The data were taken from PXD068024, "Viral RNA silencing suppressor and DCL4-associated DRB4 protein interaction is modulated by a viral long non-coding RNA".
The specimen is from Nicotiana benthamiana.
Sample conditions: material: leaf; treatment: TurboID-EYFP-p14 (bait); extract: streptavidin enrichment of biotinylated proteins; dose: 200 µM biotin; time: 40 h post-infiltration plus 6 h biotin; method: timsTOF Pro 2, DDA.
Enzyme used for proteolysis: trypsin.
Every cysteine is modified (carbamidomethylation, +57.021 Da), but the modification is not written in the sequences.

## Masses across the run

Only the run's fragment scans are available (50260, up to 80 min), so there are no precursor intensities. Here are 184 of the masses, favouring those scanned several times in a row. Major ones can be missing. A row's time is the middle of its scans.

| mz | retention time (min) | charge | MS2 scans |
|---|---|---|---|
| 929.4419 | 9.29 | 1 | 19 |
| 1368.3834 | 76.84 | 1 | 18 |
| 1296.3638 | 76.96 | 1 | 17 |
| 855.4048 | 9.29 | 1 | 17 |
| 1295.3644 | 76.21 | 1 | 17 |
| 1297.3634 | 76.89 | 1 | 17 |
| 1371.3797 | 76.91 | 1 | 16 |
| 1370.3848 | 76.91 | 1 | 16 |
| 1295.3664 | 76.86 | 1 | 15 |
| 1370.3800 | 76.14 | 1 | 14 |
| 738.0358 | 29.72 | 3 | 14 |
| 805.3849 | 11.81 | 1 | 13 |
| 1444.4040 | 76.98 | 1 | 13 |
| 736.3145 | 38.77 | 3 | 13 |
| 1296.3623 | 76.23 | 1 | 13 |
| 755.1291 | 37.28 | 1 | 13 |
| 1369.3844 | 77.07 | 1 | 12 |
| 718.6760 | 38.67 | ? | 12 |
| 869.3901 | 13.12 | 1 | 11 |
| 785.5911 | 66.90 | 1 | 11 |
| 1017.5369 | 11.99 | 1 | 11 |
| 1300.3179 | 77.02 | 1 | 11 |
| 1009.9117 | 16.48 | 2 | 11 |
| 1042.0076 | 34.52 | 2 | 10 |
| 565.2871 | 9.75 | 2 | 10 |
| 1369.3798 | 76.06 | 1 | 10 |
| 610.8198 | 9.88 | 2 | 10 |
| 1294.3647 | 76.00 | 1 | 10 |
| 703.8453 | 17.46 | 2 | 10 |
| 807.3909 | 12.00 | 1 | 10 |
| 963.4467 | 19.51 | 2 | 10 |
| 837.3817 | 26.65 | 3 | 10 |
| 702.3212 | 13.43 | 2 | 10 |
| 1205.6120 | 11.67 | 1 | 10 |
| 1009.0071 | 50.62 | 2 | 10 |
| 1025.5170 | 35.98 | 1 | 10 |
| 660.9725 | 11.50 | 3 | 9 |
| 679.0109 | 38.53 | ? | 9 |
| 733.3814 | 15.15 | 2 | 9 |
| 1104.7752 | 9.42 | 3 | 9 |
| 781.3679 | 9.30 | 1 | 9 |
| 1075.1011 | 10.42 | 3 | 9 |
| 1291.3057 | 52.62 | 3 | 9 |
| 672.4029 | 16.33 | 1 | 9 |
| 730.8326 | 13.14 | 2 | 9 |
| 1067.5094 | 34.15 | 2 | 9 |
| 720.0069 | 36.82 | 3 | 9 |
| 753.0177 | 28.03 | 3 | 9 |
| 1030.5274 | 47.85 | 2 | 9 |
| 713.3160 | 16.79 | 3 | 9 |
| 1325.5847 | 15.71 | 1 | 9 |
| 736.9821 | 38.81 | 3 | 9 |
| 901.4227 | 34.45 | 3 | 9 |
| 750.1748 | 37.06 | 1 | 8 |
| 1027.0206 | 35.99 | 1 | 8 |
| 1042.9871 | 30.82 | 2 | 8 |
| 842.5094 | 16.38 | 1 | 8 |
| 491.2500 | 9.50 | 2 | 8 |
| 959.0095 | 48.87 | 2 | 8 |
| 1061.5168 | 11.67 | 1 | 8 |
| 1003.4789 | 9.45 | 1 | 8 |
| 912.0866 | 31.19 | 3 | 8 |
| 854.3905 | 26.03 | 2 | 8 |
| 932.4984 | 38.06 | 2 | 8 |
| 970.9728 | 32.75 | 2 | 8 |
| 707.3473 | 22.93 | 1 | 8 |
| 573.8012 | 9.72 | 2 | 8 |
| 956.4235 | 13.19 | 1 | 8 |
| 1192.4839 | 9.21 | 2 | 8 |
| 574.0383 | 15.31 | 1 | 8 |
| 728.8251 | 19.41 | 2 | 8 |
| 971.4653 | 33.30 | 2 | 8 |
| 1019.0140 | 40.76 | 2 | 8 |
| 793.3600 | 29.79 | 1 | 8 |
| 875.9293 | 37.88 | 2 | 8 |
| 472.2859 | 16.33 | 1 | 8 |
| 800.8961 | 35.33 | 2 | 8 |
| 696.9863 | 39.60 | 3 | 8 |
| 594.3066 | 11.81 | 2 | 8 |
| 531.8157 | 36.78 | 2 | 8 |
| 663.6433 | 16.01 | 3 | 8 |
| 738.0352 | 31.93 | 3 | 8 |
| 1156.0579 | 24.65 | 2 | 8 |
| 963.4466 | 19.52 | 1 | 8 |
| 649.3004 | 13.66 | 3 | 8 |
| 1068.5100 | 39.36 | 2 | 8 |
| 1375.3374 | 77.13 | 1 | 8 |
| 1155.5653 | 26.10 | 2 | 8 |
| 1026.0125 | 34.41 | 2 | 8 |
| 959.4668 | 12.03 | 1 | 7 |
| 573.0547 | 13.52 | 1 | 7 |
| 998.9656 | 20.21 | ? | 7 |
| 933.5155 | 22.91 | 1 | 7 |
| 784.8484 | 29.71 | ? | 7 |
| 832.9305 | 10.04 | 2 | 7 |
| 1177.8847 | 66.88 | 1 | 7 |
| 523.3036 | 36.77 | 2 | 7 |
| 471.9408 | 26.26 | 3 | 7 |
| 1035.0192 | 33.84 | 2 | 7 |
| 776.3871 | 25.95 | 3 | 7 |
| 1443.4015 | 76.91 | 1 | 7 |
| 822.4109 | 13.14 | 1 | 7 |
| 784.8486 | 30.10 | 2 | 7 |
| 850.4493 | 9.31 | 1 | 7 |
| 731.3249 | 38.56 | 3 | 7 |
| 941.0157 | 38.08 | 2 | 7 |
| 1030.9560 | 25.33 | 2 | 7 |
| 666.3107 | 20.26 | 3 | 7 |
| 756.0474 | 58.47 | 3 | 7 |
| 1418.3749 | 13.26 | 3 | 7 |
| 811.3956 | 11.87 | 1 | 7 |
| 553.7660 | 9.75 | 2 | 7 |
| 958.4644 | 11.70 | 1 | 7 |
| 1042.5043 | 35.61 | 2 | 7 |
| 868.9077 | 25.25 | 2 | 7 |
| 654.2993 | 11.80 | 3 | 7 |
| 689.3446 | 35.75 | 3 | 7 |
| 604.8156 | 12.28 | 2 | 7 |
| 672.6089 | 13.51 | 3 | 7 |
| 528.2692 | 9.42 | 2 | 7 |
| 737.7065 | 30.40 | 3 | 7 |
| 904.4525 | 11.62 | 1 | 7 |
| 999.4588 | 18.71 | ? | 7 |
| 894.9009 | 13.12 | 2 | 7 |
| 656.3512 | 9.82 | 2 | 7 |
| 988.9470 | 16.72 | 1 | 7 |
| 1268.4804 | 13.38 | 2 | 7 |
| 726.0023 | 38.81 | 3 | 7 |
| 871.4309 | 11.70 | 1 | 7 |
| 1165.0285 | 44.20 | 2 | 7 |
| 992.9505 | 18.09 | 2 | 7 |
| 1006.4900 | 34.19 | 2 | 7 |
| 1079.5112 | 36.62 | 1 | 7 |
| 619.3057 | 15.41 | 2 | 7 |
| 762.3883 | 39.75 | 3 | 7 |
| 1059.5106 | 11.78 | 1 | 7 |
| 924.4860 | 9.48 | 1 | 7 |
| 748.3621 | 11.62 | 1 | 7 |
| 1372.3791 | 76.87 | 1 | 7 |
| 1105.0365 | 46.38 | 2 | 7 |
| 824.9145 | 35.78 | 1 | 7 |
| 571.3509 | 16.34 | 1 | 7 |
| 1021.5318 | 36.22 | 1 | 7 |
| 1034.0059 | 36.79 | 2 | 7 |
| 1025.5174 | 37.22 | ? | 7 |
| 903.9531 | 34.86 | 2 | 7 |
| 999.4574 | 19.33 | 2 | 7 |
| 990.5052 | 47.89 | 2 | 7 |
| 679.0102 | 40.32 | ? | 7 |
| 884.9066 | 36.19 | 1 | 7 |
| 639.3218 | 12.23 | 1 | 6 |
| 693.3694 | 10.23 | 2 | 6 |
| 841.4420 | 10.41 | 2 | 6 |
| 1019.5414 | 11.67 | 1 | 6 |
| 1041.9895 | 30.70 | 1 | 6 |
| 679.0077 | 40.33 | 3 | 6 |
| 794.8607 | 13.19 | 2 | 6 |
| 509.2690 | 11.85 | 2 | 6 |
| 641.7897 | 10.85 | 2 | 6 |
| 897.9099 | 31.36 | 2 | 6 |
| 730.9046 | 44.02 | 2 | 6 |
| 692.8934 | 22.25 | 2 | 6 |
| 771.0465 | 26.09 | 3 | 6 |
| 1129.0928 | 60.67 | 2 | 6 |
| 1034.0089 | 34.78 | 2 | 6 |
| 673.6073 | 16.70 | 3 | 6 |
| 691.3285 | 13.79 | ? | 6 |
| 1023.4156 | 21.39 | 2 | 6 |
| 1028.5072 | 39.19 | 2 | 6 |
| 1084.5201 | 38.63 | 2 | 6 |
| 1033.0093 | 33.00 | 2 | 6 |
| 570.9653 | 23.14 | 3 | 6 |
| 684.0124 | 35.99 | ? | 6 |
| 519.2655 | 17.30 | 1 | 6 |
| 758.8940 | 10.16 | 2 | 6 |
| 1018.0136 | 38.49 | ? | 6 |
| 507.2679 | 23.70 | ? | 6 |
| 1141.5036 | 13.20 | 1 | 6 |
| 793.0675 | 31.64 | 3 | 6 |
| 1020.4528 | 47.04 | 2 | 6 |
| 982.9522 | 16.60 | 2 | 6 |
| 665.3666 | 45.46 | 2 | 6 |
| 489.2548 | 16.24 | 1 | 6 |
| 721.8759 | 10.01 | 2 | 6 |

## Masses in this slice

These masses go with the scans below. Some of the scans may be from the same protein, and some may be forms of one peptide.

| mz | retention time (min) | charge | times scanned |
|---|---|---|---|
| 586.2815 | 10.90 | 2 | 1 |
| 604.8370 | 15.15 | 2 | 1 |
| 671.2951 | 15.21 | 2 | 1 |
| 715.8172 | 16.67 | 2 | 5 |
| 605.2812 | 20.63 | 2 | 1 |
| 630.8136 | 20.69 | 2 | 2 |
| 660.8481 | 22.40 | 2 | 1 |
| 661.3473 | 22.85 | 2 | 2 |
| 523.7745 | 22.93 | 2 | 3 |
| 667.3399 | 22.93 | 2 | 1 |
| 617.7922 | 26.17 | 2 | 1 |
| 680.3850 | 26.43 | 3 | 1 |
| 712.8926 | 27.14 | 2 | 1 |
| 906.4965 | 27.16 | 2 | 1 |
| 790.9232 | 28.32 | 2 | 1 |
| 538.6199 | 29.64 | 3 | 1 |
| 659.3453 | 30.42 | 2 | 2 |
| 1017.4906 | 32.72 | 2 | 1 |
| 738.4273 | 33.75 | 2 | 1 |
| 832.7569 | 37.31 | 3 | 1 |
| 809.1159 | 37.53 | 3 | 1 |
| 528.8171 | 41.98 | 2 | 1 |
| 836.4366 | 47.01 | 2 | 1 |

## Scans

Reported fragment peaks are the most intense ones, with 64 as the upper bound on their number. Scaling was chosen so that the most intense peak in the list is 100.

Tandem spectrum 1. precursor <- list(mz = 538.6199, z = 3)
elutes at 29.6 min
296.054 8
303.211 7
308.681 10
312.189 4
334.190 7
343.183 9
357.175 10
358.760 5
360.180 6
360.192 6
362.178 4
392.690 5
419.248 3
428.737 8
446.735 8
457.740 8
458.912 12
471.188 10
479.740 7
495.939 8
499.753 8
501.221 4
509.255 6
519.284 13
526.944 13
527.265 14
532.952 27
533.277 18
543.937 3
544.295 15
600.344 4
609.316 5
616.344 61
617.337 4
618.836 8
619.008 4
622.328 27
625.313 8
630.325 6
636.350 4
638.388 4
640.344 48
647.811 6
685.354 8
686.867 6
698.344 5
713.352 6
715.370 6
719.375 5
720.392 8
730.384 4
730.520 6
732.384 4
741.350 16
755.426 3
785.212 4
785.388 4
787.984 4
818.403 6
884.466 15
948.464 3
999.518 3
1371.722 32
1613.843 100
Peaks accounted for:
  303.211 y2 +KR
  519.284 y4 +TD
  616.344 y5 +P
  730.384 y6 +N
  544.295 y9^2 +LPF
  1371.722 y11 +HF
  527.265 b4
  640.344 b5 +L
  884.466 b7 +PF
  499.753 b8^2 +N
  713.352 y6-NH3
  609.316 y10-NH3^2
  362.178 b3-H2O
  509.255 b4-H2O
  622.328 b5-H2O
  719.375 b6-H2O
  360.192 b6-H2O^2
  647.811 b11-NH3^2
  532.952 prec-NH3^3
  1613.843 prec
Possible peptides:
- EIHFLPFNPTDKR, confident, 99%
Source protein: Plasma membrane ATPase (LOC104240200, A0A1U7Y217, Nicotiana sylvestris)

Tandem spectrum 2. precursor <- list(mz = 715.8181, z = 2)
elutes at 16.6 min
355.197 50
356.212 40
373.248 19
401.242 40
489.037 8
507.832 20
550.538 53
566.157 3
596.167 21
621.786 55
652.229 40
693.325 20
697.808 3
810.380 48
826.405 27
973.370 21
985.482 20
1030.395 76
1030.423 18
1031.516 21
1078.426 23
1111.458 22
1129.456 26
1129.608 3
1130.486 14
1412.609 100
Peaks accounted for:
  1030.395 y8
  401.242 b4
Possible peptides:
- LSSISDCDVCFK, possible, 40%
- something else, possible, 60%
Source protein: Uncharacterized protein LOC104212213 (LOC104212213, A0A1U7V436, Nicotiana sylvestris), if the peptide is right

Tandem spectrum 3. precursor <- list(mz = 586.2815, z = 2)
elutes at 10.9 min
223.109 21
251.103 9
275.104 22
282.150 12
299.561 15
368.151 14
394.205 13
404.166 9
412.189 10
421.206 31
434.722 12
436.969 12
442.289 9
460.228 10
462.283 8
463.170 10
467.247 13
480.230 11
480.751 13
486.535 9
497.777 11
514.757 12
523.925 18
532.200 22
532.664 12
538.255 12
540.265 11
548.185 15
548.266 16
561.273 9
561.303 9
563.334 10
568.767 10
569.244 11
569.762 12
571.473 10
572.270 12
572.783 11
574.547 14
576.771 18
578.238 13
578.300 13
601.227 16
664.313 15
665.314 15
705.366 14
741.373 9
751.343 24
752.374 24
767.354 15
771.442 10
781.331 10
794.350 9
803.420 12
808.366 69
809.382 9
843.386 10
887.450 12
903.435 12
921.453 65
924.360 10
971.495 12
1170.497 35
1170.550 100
Peaks accounted for:
  664.313 y6
  751.343 y7 +S
  808.366 y8 +G
  921.453 y9 +L
  251.103 b2 +SY
  421.206 b4 +LG
  903.435 y9-H2O
  223.109 a2
Possible peptides:
- SYLGSSDEVSK, likely, 75%
- something else, unlikely, 25%
Source protein: Phosphate transporter PHO1 homolog 9-like isoform X1 (LOC104225692, A0A1U7WMG1, Nicotiana sylvestris), if the peptide is right

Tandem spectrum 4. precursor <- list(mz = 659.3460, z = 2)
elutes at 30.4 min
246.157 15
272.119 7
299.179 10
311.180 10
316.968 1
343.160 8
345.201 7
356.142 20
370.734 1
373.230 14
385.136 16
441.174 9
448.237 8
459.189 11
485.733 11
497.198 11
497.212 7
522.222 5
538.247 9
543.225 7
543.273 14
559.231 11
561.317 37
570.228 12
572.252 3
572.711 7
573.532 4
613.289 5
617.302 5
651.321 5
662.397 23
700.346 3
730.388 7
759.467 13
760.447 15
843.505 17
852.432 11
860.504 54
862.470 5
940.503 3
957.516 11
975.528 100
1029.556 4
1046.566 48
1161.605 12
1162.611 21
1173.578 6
Peaks accounted for:
  246.157 y2 +AR
  448.237 y4 +MA
  561.317 y5 +L
  759.467 y7 +VV
  860.504 y8 +T
  975.528 y9 +D
  1046.566 y10 +A
  1161.605 y11 +D
  272.119 b3 +GVD
  343.160 b4 +A
  559.231 b6 +DT
  957.516 y9-H2O
  1029.556 y10-NH3
  852.432 b9-H2O
Possible peptides:
- GVDADTVVLMAAR, confident, 99%
Source protein: Plasma membrane ATPase (LOC104240200, A0A1U7Y217, Nicotiana sylvestris)

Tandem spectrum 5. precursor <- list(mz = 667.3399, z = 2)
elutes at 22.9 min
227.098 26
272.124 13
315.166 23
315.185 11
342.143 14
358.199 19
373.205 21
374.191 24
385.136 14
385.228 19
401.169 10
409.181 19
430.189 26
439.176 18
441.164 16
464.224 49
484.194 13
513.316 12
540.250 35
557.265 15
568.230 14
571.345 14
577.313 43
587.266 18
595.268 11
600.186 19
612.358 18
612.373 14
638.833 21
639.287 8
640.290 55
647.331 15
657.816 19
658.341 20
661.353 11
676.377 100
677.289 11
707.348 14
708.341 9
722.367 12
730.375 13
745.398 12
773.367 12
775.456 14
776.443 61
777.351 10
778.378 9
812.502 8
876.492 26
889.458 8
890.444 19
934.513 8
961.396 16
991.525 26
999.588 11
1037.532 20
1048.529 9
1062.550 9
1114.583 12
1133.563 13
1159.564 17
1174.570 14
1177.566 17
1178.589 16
Against scan 4, the neutral mass is about 15.99 Da heavier. Recurring here: scan 4's b3. Moved by the same mass: that scan's y4 to 464.224, y5 to 577.313, y7 to 775.456, y8 to 876.492, y9 to 991.525.
Peaks accounted for:
  464.224 y4
  577.313 y5 +L
  676.377 y6 +V
  775.456 y7 +V
  876.492 y8 +T
  991.525 y9 +D
  1062.550 y10 +A
  1177.566 y11 +D
  638.833 y12^2 +V
  272.124 b3 +GVD
  1159.564 b12
  513.316 y5-CH4SO
  812.502 y8-CH4SO
  640.290 b7-H2O
  658.341 prec-H2O^2
  401.169 int. VDAD
Possible peptides:
- GVDADTVVLM(+15.99)AAR, confident, 99%
Source protein: Plasma membrane ATPase (LOC104240200, A0A1U7Y217, Nicotiana sylvestris)

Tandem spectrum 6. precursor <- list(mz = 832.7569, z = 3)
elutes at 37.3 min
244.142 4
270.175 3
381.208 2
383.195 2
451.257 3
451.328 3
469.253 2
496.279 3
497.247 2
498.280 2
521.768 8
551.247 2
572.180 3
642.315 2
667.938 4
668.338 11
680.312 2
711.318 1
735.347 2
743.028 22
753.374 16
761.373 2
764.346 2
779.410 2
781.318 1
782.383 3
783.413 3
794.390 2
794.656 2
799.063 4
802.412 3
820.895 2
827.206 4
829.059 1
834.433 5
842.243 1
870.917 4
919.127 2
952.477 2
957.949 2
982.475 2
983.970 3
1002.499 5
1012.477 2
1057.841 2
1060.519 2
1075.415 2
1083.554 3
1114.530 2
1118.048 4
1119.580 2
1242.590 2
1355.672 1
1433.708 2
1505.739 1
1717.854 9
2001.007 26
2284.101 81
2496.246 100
Peaks accounted for:
  521.768 y9^2
  1433.708 y12 +YVE
  802.412 y14^2 +VA
  1717.854 y15 +N
  952.477 y16^2 +W
  2001.007 y17 +P
  743.028 y19^3 +PE
  2284.101 y20 +G
  496.279 b5
  779.410 b7 +PW
  1118.048 b20^2
  244.142 y2-H2O
  2496.246 prec
Possible peptides:
- VLGPEPWNVAYVEPSIRPDDSR, probable, 90%
Source protein: Glycine--tRNA ligase, chloroplastic/mitochondrial 2 isoform X1 (LOC107830076, A0AC58TCG2, Nicotiana tabacum)

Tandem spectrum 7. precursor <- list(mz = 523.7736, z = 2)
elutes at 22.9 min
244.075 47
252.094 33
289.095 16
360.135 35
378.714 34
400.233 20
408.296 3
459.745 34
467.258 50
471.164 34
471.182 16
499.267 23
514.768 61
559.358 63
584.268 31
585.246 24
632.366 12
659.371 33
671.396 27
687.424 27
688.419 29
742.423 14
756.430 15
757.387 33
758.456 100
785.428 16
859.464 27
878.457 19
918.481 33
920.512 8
Peaks accounted for:
  559.358 y4
  687.424 y5 +Q
  758.456 y6 +A
  918.481 y7 +C
  459.745 y7^2
  289.095 b2 +QC
  360.135 b3 +A
  471.164 b4-NH3
  514.768 prec-H2O^2
  499.267 int. AQLW
Possible peptides:
- QCAQLWLK, confident, 98%
Source protein: Glycine--tRNA ligase, chloroplastic/mitochondrial 2 isoform X1 (LOC107830076, A0AC58TCG2, Nicotiana tabacum)

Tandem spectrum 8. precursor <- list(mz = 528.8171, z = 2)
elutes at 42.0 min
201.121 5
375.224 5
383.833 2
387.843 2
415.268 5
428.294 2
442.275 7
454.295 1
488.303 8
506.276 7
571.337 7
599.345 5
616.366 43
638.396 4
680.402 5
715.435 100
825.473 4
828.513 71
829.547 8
Peaks accounted for:
  375.224 y3 +LDK
  488.303 y4 +L
  616.366 y5 +Q
  715.435 y6 +V
  828.513 y7 +I
  599.345 y5-NH3
  201.121 a2
Possible peptides:
- DLIVQLLDK, confident, 99%
Source protein: Glycine--tRNA ligase, chloroplastic/mitochondrial 2 isoform X1 (LOC107830076, A0AC58TCG2, Nicotiana tabacum)

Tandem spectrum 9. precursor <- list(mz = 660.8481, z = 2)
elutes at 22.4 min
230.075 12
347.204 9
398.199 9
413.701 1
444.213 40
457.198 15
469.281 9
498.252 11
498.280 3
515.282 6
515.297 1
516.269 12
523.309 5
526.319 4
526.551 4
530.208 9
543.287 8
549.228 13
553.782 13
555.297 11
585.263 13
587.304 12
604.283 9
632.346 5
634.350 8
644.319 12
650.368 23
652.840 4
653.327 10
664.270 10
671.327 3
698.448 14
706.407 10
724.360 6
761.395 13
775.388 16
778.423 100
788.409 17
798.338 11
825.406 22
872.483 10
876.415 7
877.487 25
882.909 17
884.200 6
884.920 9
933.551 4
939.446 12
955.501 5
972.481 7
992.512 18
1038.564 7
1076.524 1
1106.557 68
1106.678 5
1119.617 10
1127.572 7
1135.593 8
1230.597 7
Peaks accounted for:
  650.368 y5
  778.423 y6 +Q
  877.487 y7 +V
  992.512 y8 +D
  1106.557 y9 +N
  553.782 y9^2
  444.213 b4
  543.287 b5 +V
  671.327 b6 +Q
  632.346 y5-H2O
  761.395 y6-NH3
  653.327 b6-H2O
  515.282 a5
  230.075 int. ND
Possible peptides:
- TINDVQQFVTR, confident, 99%
Source protein: Glycine--tRNA ligase, chloroplastic/mitochondrial 2 isoform X1 (LOC107830076, A0AC58TCG2, Nicotiana tabacum)

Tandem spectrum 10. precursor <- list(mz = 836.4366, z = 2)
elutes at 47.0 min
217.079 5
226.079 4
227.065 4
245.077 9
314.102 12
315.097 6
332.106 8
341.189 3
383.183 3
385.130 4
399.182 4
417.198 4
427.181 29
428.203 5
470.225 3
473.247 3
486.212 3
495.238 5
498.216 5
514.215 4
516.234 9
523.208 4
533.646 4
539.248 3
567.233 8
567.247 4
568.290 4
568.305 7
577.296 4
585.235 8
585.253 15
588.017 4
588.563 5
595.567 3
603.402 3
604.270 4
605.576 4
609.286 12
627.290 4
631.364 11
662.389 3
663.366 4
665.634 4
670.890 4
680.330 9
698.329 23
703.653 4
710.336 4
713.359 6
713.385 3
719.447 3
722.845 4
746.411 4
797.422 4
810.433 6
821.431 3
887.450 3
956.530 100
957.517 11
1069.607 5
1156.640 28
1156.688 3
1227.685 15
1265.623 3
Peaks accounted for:
  631.364 y5
  956.530 y8 +PID
  1069.607 y9 +L
  1156.640 y10 +S
  1227.685 y11 +A
  670.890 y12^2 +I
  245.077 b2 +DE
  332.106 b3 +S
  516.234 b5 +IA
  227.065 b2-H2O
  314.102 b3-H2O
  427.181 b4-H2O
  498.216 b5-H2O
  585.253 b6-H2O
  698.329 b7-H2O
  1265.623 b12-H2O
  217.079 a2
Possible peptides:
- DESIASLPIDELIEK, confident, 99%
Source protein: Plasma membrane ATPase (LOC104240200, A0A1U7Y217, Nicotiana sylvestris)

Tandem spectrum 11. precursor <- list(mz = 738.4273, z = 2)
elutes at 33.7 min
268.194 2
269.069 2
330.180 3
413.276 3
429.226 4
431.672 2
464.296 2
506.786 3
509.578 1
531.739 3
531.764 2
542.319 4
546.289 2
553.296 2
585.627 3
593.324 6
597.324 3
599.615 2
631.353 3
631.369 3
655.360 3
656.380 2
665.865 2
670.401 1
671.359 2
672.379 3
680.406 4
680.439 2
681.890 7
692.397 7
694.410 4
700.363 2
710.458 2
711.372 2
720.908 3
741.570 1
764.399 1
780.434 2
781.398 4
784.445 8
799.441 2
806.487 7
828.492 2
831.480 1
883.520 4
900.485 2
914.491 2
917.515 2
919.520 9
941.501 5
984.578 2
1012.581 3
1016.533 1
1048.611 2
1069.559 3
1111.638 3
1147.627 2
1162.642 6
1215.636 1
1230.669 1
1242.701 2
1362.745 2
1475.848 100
Peaks accounted for:
  464.296 y4
  593.324 y5 +E
  692.397 y6 +V
  919.520 y8 +NL
  1162.642 y10 +DK
  631.369 y11^2 +V
  1362.745 y12 +T
  681.890 y12^2
  429.226 b4
  671.359 b6 +KN
  784.445 b7 +L
  883.520 b8 +V
  1012.581 b9 +E
  506.786 b9^2
  1111.638 b10 +V
  656.380 b12-H2O^2
  1475.848 prec
Possible peptides:
- LTVDKNLVEVFAK, confident, 99%
Source protein: Plasma membrane ATPase (LOC104240200, A0A1U7Y217, Nicotiana sylvestris)

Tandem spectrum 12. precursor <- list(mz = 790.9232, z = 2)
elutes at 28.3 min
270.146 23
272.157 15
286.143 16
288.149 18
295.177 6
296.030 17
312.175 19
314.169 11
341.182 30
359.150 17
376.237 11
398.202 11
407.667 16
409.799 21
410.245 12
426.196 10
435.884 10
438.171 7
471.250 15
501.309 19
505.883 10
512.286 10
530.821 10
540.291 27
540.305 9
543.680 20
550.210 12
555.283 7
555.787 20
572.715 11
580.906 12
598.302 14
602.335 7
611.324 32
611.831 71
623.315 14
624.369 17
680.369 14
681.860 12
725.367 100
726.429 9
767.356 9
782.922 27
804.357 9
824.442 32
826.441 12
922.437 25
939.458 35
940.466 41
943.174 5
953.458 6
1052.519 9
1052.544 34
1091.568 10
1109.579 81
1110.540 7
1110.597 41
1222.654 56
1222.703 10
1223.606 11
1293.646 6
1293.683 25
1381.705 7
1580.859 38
Peaks accounted for:
  540.291 y4
  611.324 y5 +A
  725.367 y6 +N
  824.442 y7 +V
  939.458 y8 +D
  1052.544 y9 +I
  1109.579 y10 +G
  555.283 y10^2
  1222.654 y11 +L
  611.831 y11^2
  1293.683 y12 +A
  1293.646 b13
  922.437 y8-NH3
  1091.568 y10-H2O
  681.860 y13-H2O^2
  270.146 b3-H2O
  341.182 b4-H2O
  624.369 b7-H2O
  438.171 int. NAHD
  940.466 y8 M+1
Possible peptides:
- SLSALGIDVNAHDIR, confident, 99%
Source protein: Glycine--tRNA ligase, chloroplastic/mitochondrial 2 isoform X1 (LOC107830076, A0AC58TCG2, Nicotiana tabacum)

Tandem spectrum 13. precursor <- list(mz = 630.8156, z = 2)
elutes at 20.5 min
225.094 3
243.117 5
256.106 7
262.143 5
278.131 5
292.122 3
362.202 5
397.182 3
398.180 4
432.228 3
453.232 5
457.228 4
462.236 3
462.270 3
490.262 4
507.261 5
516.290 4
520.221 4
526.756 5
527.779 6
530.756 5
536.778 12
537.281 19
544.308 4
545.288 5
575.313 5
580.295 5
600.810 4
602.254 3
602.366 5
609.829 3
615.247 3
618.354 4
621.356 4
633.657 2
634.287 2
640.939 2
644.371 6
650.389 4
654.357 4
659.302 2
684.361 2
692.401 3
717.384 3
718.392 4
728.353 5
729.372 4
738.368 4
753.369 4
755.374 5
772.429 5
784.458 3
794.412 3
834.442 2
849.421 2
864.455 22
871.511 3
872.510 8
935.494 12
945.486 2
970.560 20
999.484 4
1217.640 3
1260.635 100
Peaks accounted for:
  490.262 y4
  717.384 y6 +NI
  864.455 y7 +F
  935.494 y8 +A
  536.778 y9^2 +H
  580.295 y10^2 +S
  397.182 b4
  999.484 b9
  527.779 y9-H2O^2
  753.369 b7-H2O
  1260.635 prec
Possible peptides:
- TSHAFNILDSR, confident, 99%
Source protein: Glycine--tRNA ligase, chloroplastic/mitochondrial 2 isoform X1 (LOC107830076, A0AC58TCG2, Nicotiana tabacum)

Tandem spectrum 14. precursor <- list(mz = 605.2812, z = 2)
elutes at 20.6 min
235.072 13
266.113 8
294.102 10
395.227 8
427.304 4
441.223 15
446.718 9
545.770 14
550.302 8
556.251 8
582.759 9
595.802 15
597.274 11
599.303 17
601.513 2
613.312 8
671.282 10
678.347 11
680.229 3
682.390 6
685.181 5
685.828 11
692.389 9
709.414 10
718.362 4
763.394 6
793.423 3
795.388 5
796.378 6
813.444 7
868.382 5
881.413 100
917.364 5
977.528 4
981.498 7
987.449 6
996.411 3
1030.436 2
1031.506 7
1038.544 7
Peaks accounted for:
  556.251 y4
  671.282 y5 +D
  881.413 y7 +PL
Possible peptides:
- NDVPLDSMYR, likely, 65%
- something else, unlikely, 35%
Source protein: Glycine--tRNA ligase, chloroplastic/mitochondrial 2 isoform X1 (LOC107830076, A0AC58TCG2, Nicotiana tabacum), if the peptide is right

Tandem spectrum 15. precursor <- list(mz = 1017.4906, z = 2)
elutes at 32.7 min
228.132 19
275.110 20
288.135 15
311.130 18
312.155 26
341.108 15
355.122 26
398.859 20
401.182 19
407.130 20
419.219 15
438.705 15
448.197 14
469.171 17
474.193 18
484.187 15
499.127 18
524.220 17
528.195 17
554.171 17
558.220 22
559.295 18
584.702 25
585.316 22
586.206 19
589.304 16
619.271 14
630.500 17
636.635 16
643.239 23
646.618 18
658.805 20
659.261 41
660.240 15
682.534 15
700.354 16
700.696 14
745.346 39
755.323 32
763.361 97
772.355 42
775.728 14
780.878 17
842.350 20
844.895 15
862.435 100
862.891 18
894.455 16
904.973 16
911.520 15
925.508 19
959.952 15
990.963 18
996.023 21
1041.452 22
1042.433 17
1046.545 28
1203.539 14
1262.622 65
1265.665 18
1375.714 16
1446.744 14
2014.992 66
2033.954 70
Peaks accounted for:
  763.361 y7
  862.435 y8 +V
  1046.545 y10 +AI
  1262.622 y12 +DT
  1375.714 y13 +I
  1446.744 y14 +A
  659.261 b6
  772.355 b7 +I
  745.346 y7-H2O
  911.520 y9-CH4SO
  755.323 b7-NH3
  1041.452 b10-H2O
  1042.433 b10-NH3
  2033.954 prec
Possible peptides:
- TENQDAIDTAIVGM(+15.99)LSDPK, probable, 90%
Source protein: Plasma membrane ATPase (LOC104240200, A0A1U7Y217, Nicotiana sylvestris)

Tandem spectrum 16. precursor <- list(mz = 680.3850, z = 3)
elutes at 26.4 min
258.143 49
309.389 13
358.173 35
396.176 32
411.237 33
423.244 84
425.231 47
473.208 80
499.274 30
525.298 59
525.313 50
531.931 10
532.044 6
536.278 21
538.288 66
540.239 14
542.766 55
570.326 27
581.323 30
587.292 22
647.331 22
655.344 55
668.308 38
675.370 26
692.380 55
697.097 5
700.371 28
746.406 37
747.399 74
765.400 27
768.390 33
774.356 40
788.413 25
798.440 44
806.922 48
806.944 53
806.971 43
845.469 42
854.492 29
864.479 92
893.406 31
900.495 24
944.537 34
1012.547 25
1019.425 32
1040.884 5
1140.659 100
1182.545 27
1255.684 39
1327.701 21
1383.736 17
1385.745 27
Peaks accounted for:
  675.370 y6
  746.406 y7 +A
  845.469 y8 +V
  423.244 y8^2
  944.537 y9 +V
  1140.659 y11 +PV
  1255.684 y12 +D
  1383.736 y14 +GA
  692.380 y14^2
  806.922 y16^2 +TQ
  655.344 y13-NH3^2
  747.399 y15-H2O^2
  358.173 int. TQGA
Possible peptides:
- ITVITQGADPVVVAEDGKVK, probable, 90%
Source protein: Adenosine kinase (LOC104230519, A0A1U7X455, Nicotiana sylvestris)

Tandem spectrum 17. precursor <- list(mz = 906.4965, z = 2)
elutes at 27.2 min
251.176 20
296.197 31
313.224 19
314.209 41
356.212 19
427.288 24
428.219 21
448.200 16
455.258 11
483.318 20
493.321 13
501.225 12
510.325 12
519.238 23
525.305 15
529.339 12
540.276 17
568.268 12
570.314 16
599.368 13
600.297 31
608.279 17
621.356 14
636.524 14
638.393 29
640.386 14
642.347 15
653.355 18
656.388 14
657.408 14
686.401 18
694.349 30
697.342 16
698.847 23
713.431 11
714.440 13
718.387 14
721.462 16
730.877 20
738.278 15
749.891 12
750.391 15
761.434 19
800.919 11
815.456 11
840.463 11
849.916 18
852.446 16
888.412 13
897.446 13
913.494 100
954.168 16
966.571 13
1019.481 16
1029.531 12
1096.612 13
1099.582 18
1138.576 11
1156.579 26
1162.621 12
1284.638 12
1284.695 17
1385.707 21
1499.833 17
Compared with scan 16, the neutral mass is about 227.15 Da lighter. Moved by the same mass: that scan's y7 to 519.238 (y5 here), y11 to 913.494 (y9 here), y14 to 1156.579 (y12 here).
Peaks accounted for:
  448.200 y4
  519.238 y5 +A
  913.494 y9
  1099.582 y11 +AD
  1156.579 y12 +G
  1284.638 y13 +Q
  1385.707 y14 +T
  749.891 y15^2 +I
  314.209 b3 +ITV
  427.288 b4 +I
  656.388 b6 +TQ
  713.431 b7 +G
  501.225 y5-H2O
  600.297 y6-H2O
  1138.576 y12-H2O
  296.197 b3-H2O
  510.325 b5-H2O
  638.393 b6-H2O
  750.391 y15^2 M+1
Possible peptides:
- ITVITQGADPVVVAEDGK, probable, 90%
Source protein: Adenosine kinase (LOC104230519, A0A1U7X455, Nicotiana sylvestris)

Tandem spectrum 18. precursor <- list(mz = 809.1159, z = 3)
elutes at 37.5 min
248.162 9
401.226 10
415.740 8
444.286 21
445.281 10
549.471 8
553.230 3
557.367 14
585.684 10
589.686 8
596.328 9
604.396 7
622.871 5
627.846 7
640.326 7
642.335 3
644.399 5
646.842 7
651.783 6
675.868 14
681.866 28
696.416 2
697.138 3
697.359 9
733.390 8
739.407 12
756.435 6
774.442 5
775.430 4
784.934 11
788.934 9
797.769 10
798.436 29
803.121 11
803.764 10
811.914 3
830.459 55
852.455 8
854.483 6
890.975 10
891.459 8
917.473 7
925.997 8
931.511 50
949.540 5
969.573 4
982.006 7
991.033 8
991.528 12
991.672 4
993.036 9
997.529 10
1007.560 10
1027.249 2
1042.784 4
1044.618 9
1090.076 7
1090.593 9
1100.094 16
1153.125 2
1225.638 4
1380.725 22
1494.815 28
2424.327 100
Peaks accounted for:
  248.162 y2 +TK
  444.286 y4 +PV
  557.367 y5 +L
  644.399 y6 +S
  830.459 y8 +GE
  415.740 y8^2
  931.511 y9 +T
  1100.094 y21^2
  739.407 b7
  1494.815 b14
  798.436 b15^2 +T
  891.459 b17^2 +GE
  991.528 b19^2 +SL
  646.842 b12-H2O^2
  803.121 prec-H2O^3
Possible peptides:
- LLNGDP(+15.99)LKIDQSALTGESLPVTK, unlikely, 35%
- something else, likely, 65%
Source protein: a variant or close relative of Plasma membrane ATPase (LOC104240200, A0A1U7Y217, Nicotiana sylvestris), if the peptide is right

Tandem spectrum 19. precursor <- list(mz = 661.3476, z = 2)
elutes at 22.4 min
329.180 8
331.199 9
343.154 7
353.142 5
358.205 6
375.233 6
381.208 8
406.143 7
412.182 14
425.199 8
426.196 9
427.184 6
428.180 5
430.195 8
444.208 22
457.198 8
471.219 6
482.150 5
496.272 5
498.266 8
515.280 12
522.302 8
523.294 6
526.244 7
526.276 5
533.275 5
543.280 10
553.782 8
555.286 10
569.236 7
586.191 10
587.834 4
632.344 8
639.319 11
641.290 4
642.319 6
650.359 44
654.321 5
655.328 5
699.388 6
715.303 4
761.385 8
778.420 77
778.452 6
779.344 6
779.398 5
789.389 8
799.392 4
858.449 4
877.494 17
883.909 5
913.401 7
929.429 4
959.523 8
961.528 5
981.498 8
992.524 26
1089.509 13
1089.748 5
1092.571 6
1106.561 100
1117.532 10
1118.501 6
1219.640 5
Peaks accounted for:
  375.233 y3 +VTR
  522.302 y4 +F
  650.359 y5 +Q
  778.420 y6 +Q
  877.494 y7 +V
  992.524 y8 +D
  1106.561 y9 +N
  553.782 y9^2
  1219.640 y10 +I
  329.180 b3 +TIN
  444.208 b4 +D
  543.280 b5 +V
  799.392 b7 +QQ
  358.205 y3-NH3
  632.344 y5-H2O
  761.385 y6-NH3
  426.196 b4-H2O
  427.184 b4-NH3
  526.244 b5-NH3
  929.429 b8-NH3
  515.280 a5
  471.219 int. DVQQ
Possible peptides:
- TINDVQQFVTR selected as M+1, confident, 99%
Source protein: Glycine--tRNA ligase, chloroplastic/mitochondrial 2 isoform X1 (LOC107830076, A0AC58TCG2, Nicotiana tabacum)

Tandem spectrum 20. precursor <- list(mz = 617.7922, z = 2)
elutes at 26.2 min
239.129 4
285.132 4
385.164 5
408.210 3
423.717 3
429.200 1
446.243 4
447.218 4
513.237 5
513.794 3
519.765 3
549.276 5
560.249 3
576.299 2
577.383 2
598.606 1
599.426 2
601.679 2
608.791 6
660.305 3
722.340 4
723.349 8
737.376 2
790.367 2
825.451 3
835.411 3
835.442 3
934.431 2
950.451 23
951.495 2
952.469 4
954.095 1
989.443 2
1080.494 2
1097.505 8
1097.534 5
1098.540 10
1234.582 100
Peaks accounted for:
  446.243 y4
  722.340 y6 +FE
  835.442 y7 +L
  950.451 y8 +D
  1097.534 y9 +F
  549.276 y9^2
  285.132 b2 +HF
  513.237 b4 +DL
  660.305 b5 +F
  989.443 b8 +EAE
  1080.494 y9-NH3
  608.791 prec-H2O^2
  1234.582 prec
Possible peptides:
- HFDLFEAEAR, confident, 99%
Source protein: Glycine--tRNA ligase, chloroplastic/mitochondrial 2 isoform X1 (LOC107830076, A0AC58TCG2, Nicotiana tabacum)

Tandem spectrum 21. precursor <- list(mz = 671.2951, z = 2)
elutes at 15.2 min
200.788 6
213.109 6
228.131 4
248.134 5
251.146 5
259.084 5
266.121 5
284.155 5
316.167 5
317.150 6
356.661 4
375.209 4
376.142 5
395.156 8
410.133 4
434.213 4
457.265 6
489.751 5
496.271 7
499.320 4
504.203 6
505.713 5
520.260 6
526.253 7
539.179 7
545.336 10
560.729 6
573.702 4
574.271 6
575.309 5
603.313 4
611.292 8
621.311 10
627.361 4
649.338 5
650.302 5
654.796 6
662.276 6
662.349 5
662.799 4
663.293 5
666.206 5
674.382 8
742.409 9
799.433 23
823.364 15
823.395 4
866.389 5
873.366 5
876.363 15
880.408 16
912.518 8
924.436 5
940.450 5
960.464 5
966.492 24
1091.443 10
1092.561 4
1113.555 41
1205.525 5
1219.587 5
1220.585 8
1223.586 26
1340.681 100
Peaks accounted for:
  873.366 y7
  1091.443 y9 +SM
  251.146 b2 +HL
  876.363 b7
  504.203 b8^2 +M
Possible peptides:
- HLSMYDEMTSK, probable, 90%
Source protein: Adenosine kinase (LOC104230519, A0A1U7X455, Nicotiana sylvestris)

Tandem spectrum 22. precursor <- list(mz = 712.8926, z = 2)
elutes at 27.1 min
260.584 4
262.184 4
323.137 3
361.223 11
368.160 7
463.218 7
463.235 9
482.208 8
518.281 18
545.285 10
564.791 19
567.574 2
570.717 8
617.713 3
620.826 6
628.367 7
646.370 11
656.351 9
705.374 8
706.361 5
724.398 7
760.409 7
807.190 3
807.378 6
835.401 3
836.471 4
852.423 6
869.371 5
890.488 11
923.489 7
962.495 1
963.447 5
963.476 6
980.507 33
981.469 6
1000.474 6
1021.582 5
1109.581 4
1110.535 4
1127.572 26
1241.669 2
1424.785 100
Peaks accounted for:
  518.281 y4
  646.370 y5 +K
  760.409 y6 +N
  923.489 y7 +Y
  980.507 y8 +G
  1127.572 y9 +F
  620.826 y10^2 +I
  656.351 y11^2 +A
  628.367 y5-H2O
  962.495 y8-H2O
  963.476 y8-NH3
  1109.581 y9-H2O
  1110.535 y9-NH3
  890.488 b8-NH3
  1424.785 prec
  368.160 int. FGY
Possible peptides:
- LAIFGYNKLEEK, confident, 99%
Source protein: Plasma membrane ATPase (LOC104240200, A0A1U7Y217, Nicotiana sylvestris)

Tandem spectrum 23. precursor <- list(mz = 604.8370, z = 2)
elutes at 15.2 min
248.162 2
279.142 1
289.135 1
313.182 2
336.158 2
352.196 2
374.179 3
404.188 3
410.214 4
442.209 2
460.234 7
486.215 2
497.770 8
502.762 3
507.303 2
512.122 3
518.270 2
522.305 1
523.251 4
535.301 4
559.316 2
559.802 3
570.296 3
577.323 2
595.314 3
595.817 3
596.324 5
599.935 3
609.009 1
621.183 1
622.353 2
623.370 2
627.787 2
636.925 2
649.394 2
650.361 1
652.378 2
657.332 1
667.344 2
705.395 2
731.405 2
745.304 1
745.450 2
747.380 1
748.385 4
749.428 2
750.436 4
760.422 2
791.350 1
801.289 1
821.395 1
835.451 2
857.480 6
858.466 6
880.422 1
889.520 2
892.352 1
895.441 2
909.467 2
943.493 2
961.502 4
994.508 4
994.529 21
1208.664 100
Peaks accounted for:
  248.162 y2 +TK
  460.234 y4 +PD
  559.316 y5 +V
  857.480 y8 +GLQ
  994.529 y9 +H
  497.770 y9^2
  352.196 b3 +TLH
  522.305 b5 +GL
  650.361 b6 +Q
  749.428 b7 +V
  961.502 b9 +PD
  943.493 b9-H2O
  596.324 prec-NH3^2
  1208.664 prec
Possible peptides:
- TLHGLQVPDTK, confident, 99%
Source protein: Plasma membrane ATPase (LOC104240200, A0A1U7Y217, Nicotiana sylvestris)

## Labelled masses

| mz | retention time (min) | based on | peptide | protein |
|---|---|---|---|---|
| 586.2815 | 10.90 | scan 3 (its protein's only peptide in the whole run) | SYLGSSDEVSK (uncertain) | Phosphate transporter PHO1 homolog 9-like isoform X1 (A0A1U7WMG1), if the peptide is right (rests on one peptide) |
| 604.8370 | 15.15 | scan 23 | TLHGLQVPDTK | Plasma membrane ATPase (A0A1U7Y217) |
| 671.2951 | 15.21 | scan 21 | HLSMYDEMTSK | Adenosine kinase (A0A1U7X455) |
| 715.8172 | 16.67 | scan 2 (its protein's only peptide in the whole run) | LSSISDCDVCFK (only a guess) | Uncharacterized protein LOC104212213 (A0A1U7V436), if the peptide is right (rests on one peptide) |
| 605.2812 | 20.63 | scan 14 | NDVPLDSMYR (uncertain) | Glycine--tRNA ligase, chloroplastic/mitochondrial 2 isoform X1 (A0AC58TCG2), if the peptide is right |
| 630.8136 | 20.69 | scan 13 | TSHAFNILDSR | Glycine--tRNA ligase, chloroplastic/mitochondrial 2 isoform X1 (A0AC58TCG2) |
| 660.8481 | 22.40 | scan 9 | TINDVQQFVTR | Glycine--tRNA ligase, chloroplastic/mitochondrial 2 isoform X1 (A0AC58TCG2) |
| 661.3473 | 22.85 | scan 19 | TINDVQQFVTR selected as M+1 | Glycine--tRNA ligase, chloroplastic/mitochondrial 2 isoform X1 (A0AC58TCG2) |
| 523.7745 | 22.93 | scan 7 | QCAQLWLK | Glycine--tRNA ligase, chloroplastic/mitochondrial 2 isoform X1 (A0AC58TCG2) |
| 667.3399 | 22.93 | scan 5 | GVDADTVVLM(+15.99)AAR | Plasma membrane ATPase (A0A1U7Y217) |
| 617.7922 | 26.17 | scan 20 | HFDLFEAEAR | Glycine--tRNA ligase, chloroplastic/mitochondrial 2 isoform X1 (A0AC58TCG2) |
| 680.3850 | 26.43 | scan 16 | ITVITQGADPVVVAEDGKVK | Adenosine kinase (A0A1U7X455) |
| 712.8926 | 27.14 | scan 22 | LAIFGYNKLEEK | Plasma membrane ATPase (A0A1U7Y217) |
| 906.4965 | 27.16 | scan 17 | ITVITQGADPVVVAEDGK | Adenosine kinase (A0A1U7X455) |
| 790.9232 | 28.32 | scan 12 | SLSALGIDVNAHDIR | Glycine--tRNA ligase, chloroplastic/mitochondrial 2 isoform X1 (A0AC58TCG2) |
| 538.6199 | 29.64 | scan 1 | EIHFLPFNPTDKR | Plasma membrane ATPase (A0A1U7Y217) |
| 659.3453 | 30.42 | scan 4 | GVDADTVVLMAAR | Plasma membrane ATPase (A0A1U7Y217) |
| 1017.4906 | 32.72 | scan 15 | TENQDAIDTAIVGM(+15.99)LSDPK | Plasma membrane ATPase (A0A1U7Y217) |
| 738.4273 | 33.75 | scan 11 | LTVDKNLVEVFAK | Plasma membrane ATPase (A0A1U7Y217) |
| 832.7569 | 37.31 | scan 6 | VLGPEPWNVAYVEPSIRPDDSR | Glycine--tRNA ligase, chloroplastic/mitochondrial 2 isoform X1 (A0AC58TCG2) |
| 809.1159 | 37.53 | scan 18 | LLNGDP(+15.99)LKIDQSALTGESLPVTK (only a guess) | a variant or close relative of Plasma membrane ATPase (A0A1U7Y217), if the peptide is right |
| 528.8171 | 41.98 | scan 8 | DLIVQLLDK | Glycine--tRNA ligase, chloroplastic/mitochondrial 2 isoform X1 (A0AC58TCG2) |
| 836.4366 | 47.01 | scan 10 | DESIASLPIDELIEK | Plasma membrane ATPase (A0A1U7Y217) |

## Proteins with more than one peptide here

- Scans 1, 4, 5, 10, 11, 15, 22 and 23: 7 peptides of Plasma membrane ATPase (LOC104240200, A0A1U7Y217, Nicotiana sylvestris). These scans cover residues 46-57, 343-368, 372-390, 398-410, 547-561 and 889-899 of its 956 residues. Scan 18 may belong here too.
- Scans 6, 7, 8, 9, 12, 13, 19 and 20: 7 peptides of Glycine--tRNA ligase, chloroplastic/mitochondrial 2 isoform X1 (LOC107830076, A0AC58TCG2, Nicotiana tabacum). These scans cover residues 111-132, 164-178, 281-290, 308-318, 339-346, 408-416 and 898-908 of its 1066 residues. Scan 14 may belong here too.
- Scans 16, 17 and 21: 3 peptides of Adenosine kinase (LOC104230519, A0A1U7X455, Nicotiana sylvestris). These scans cover residues 43-53 and 256-275 of its 340 residues.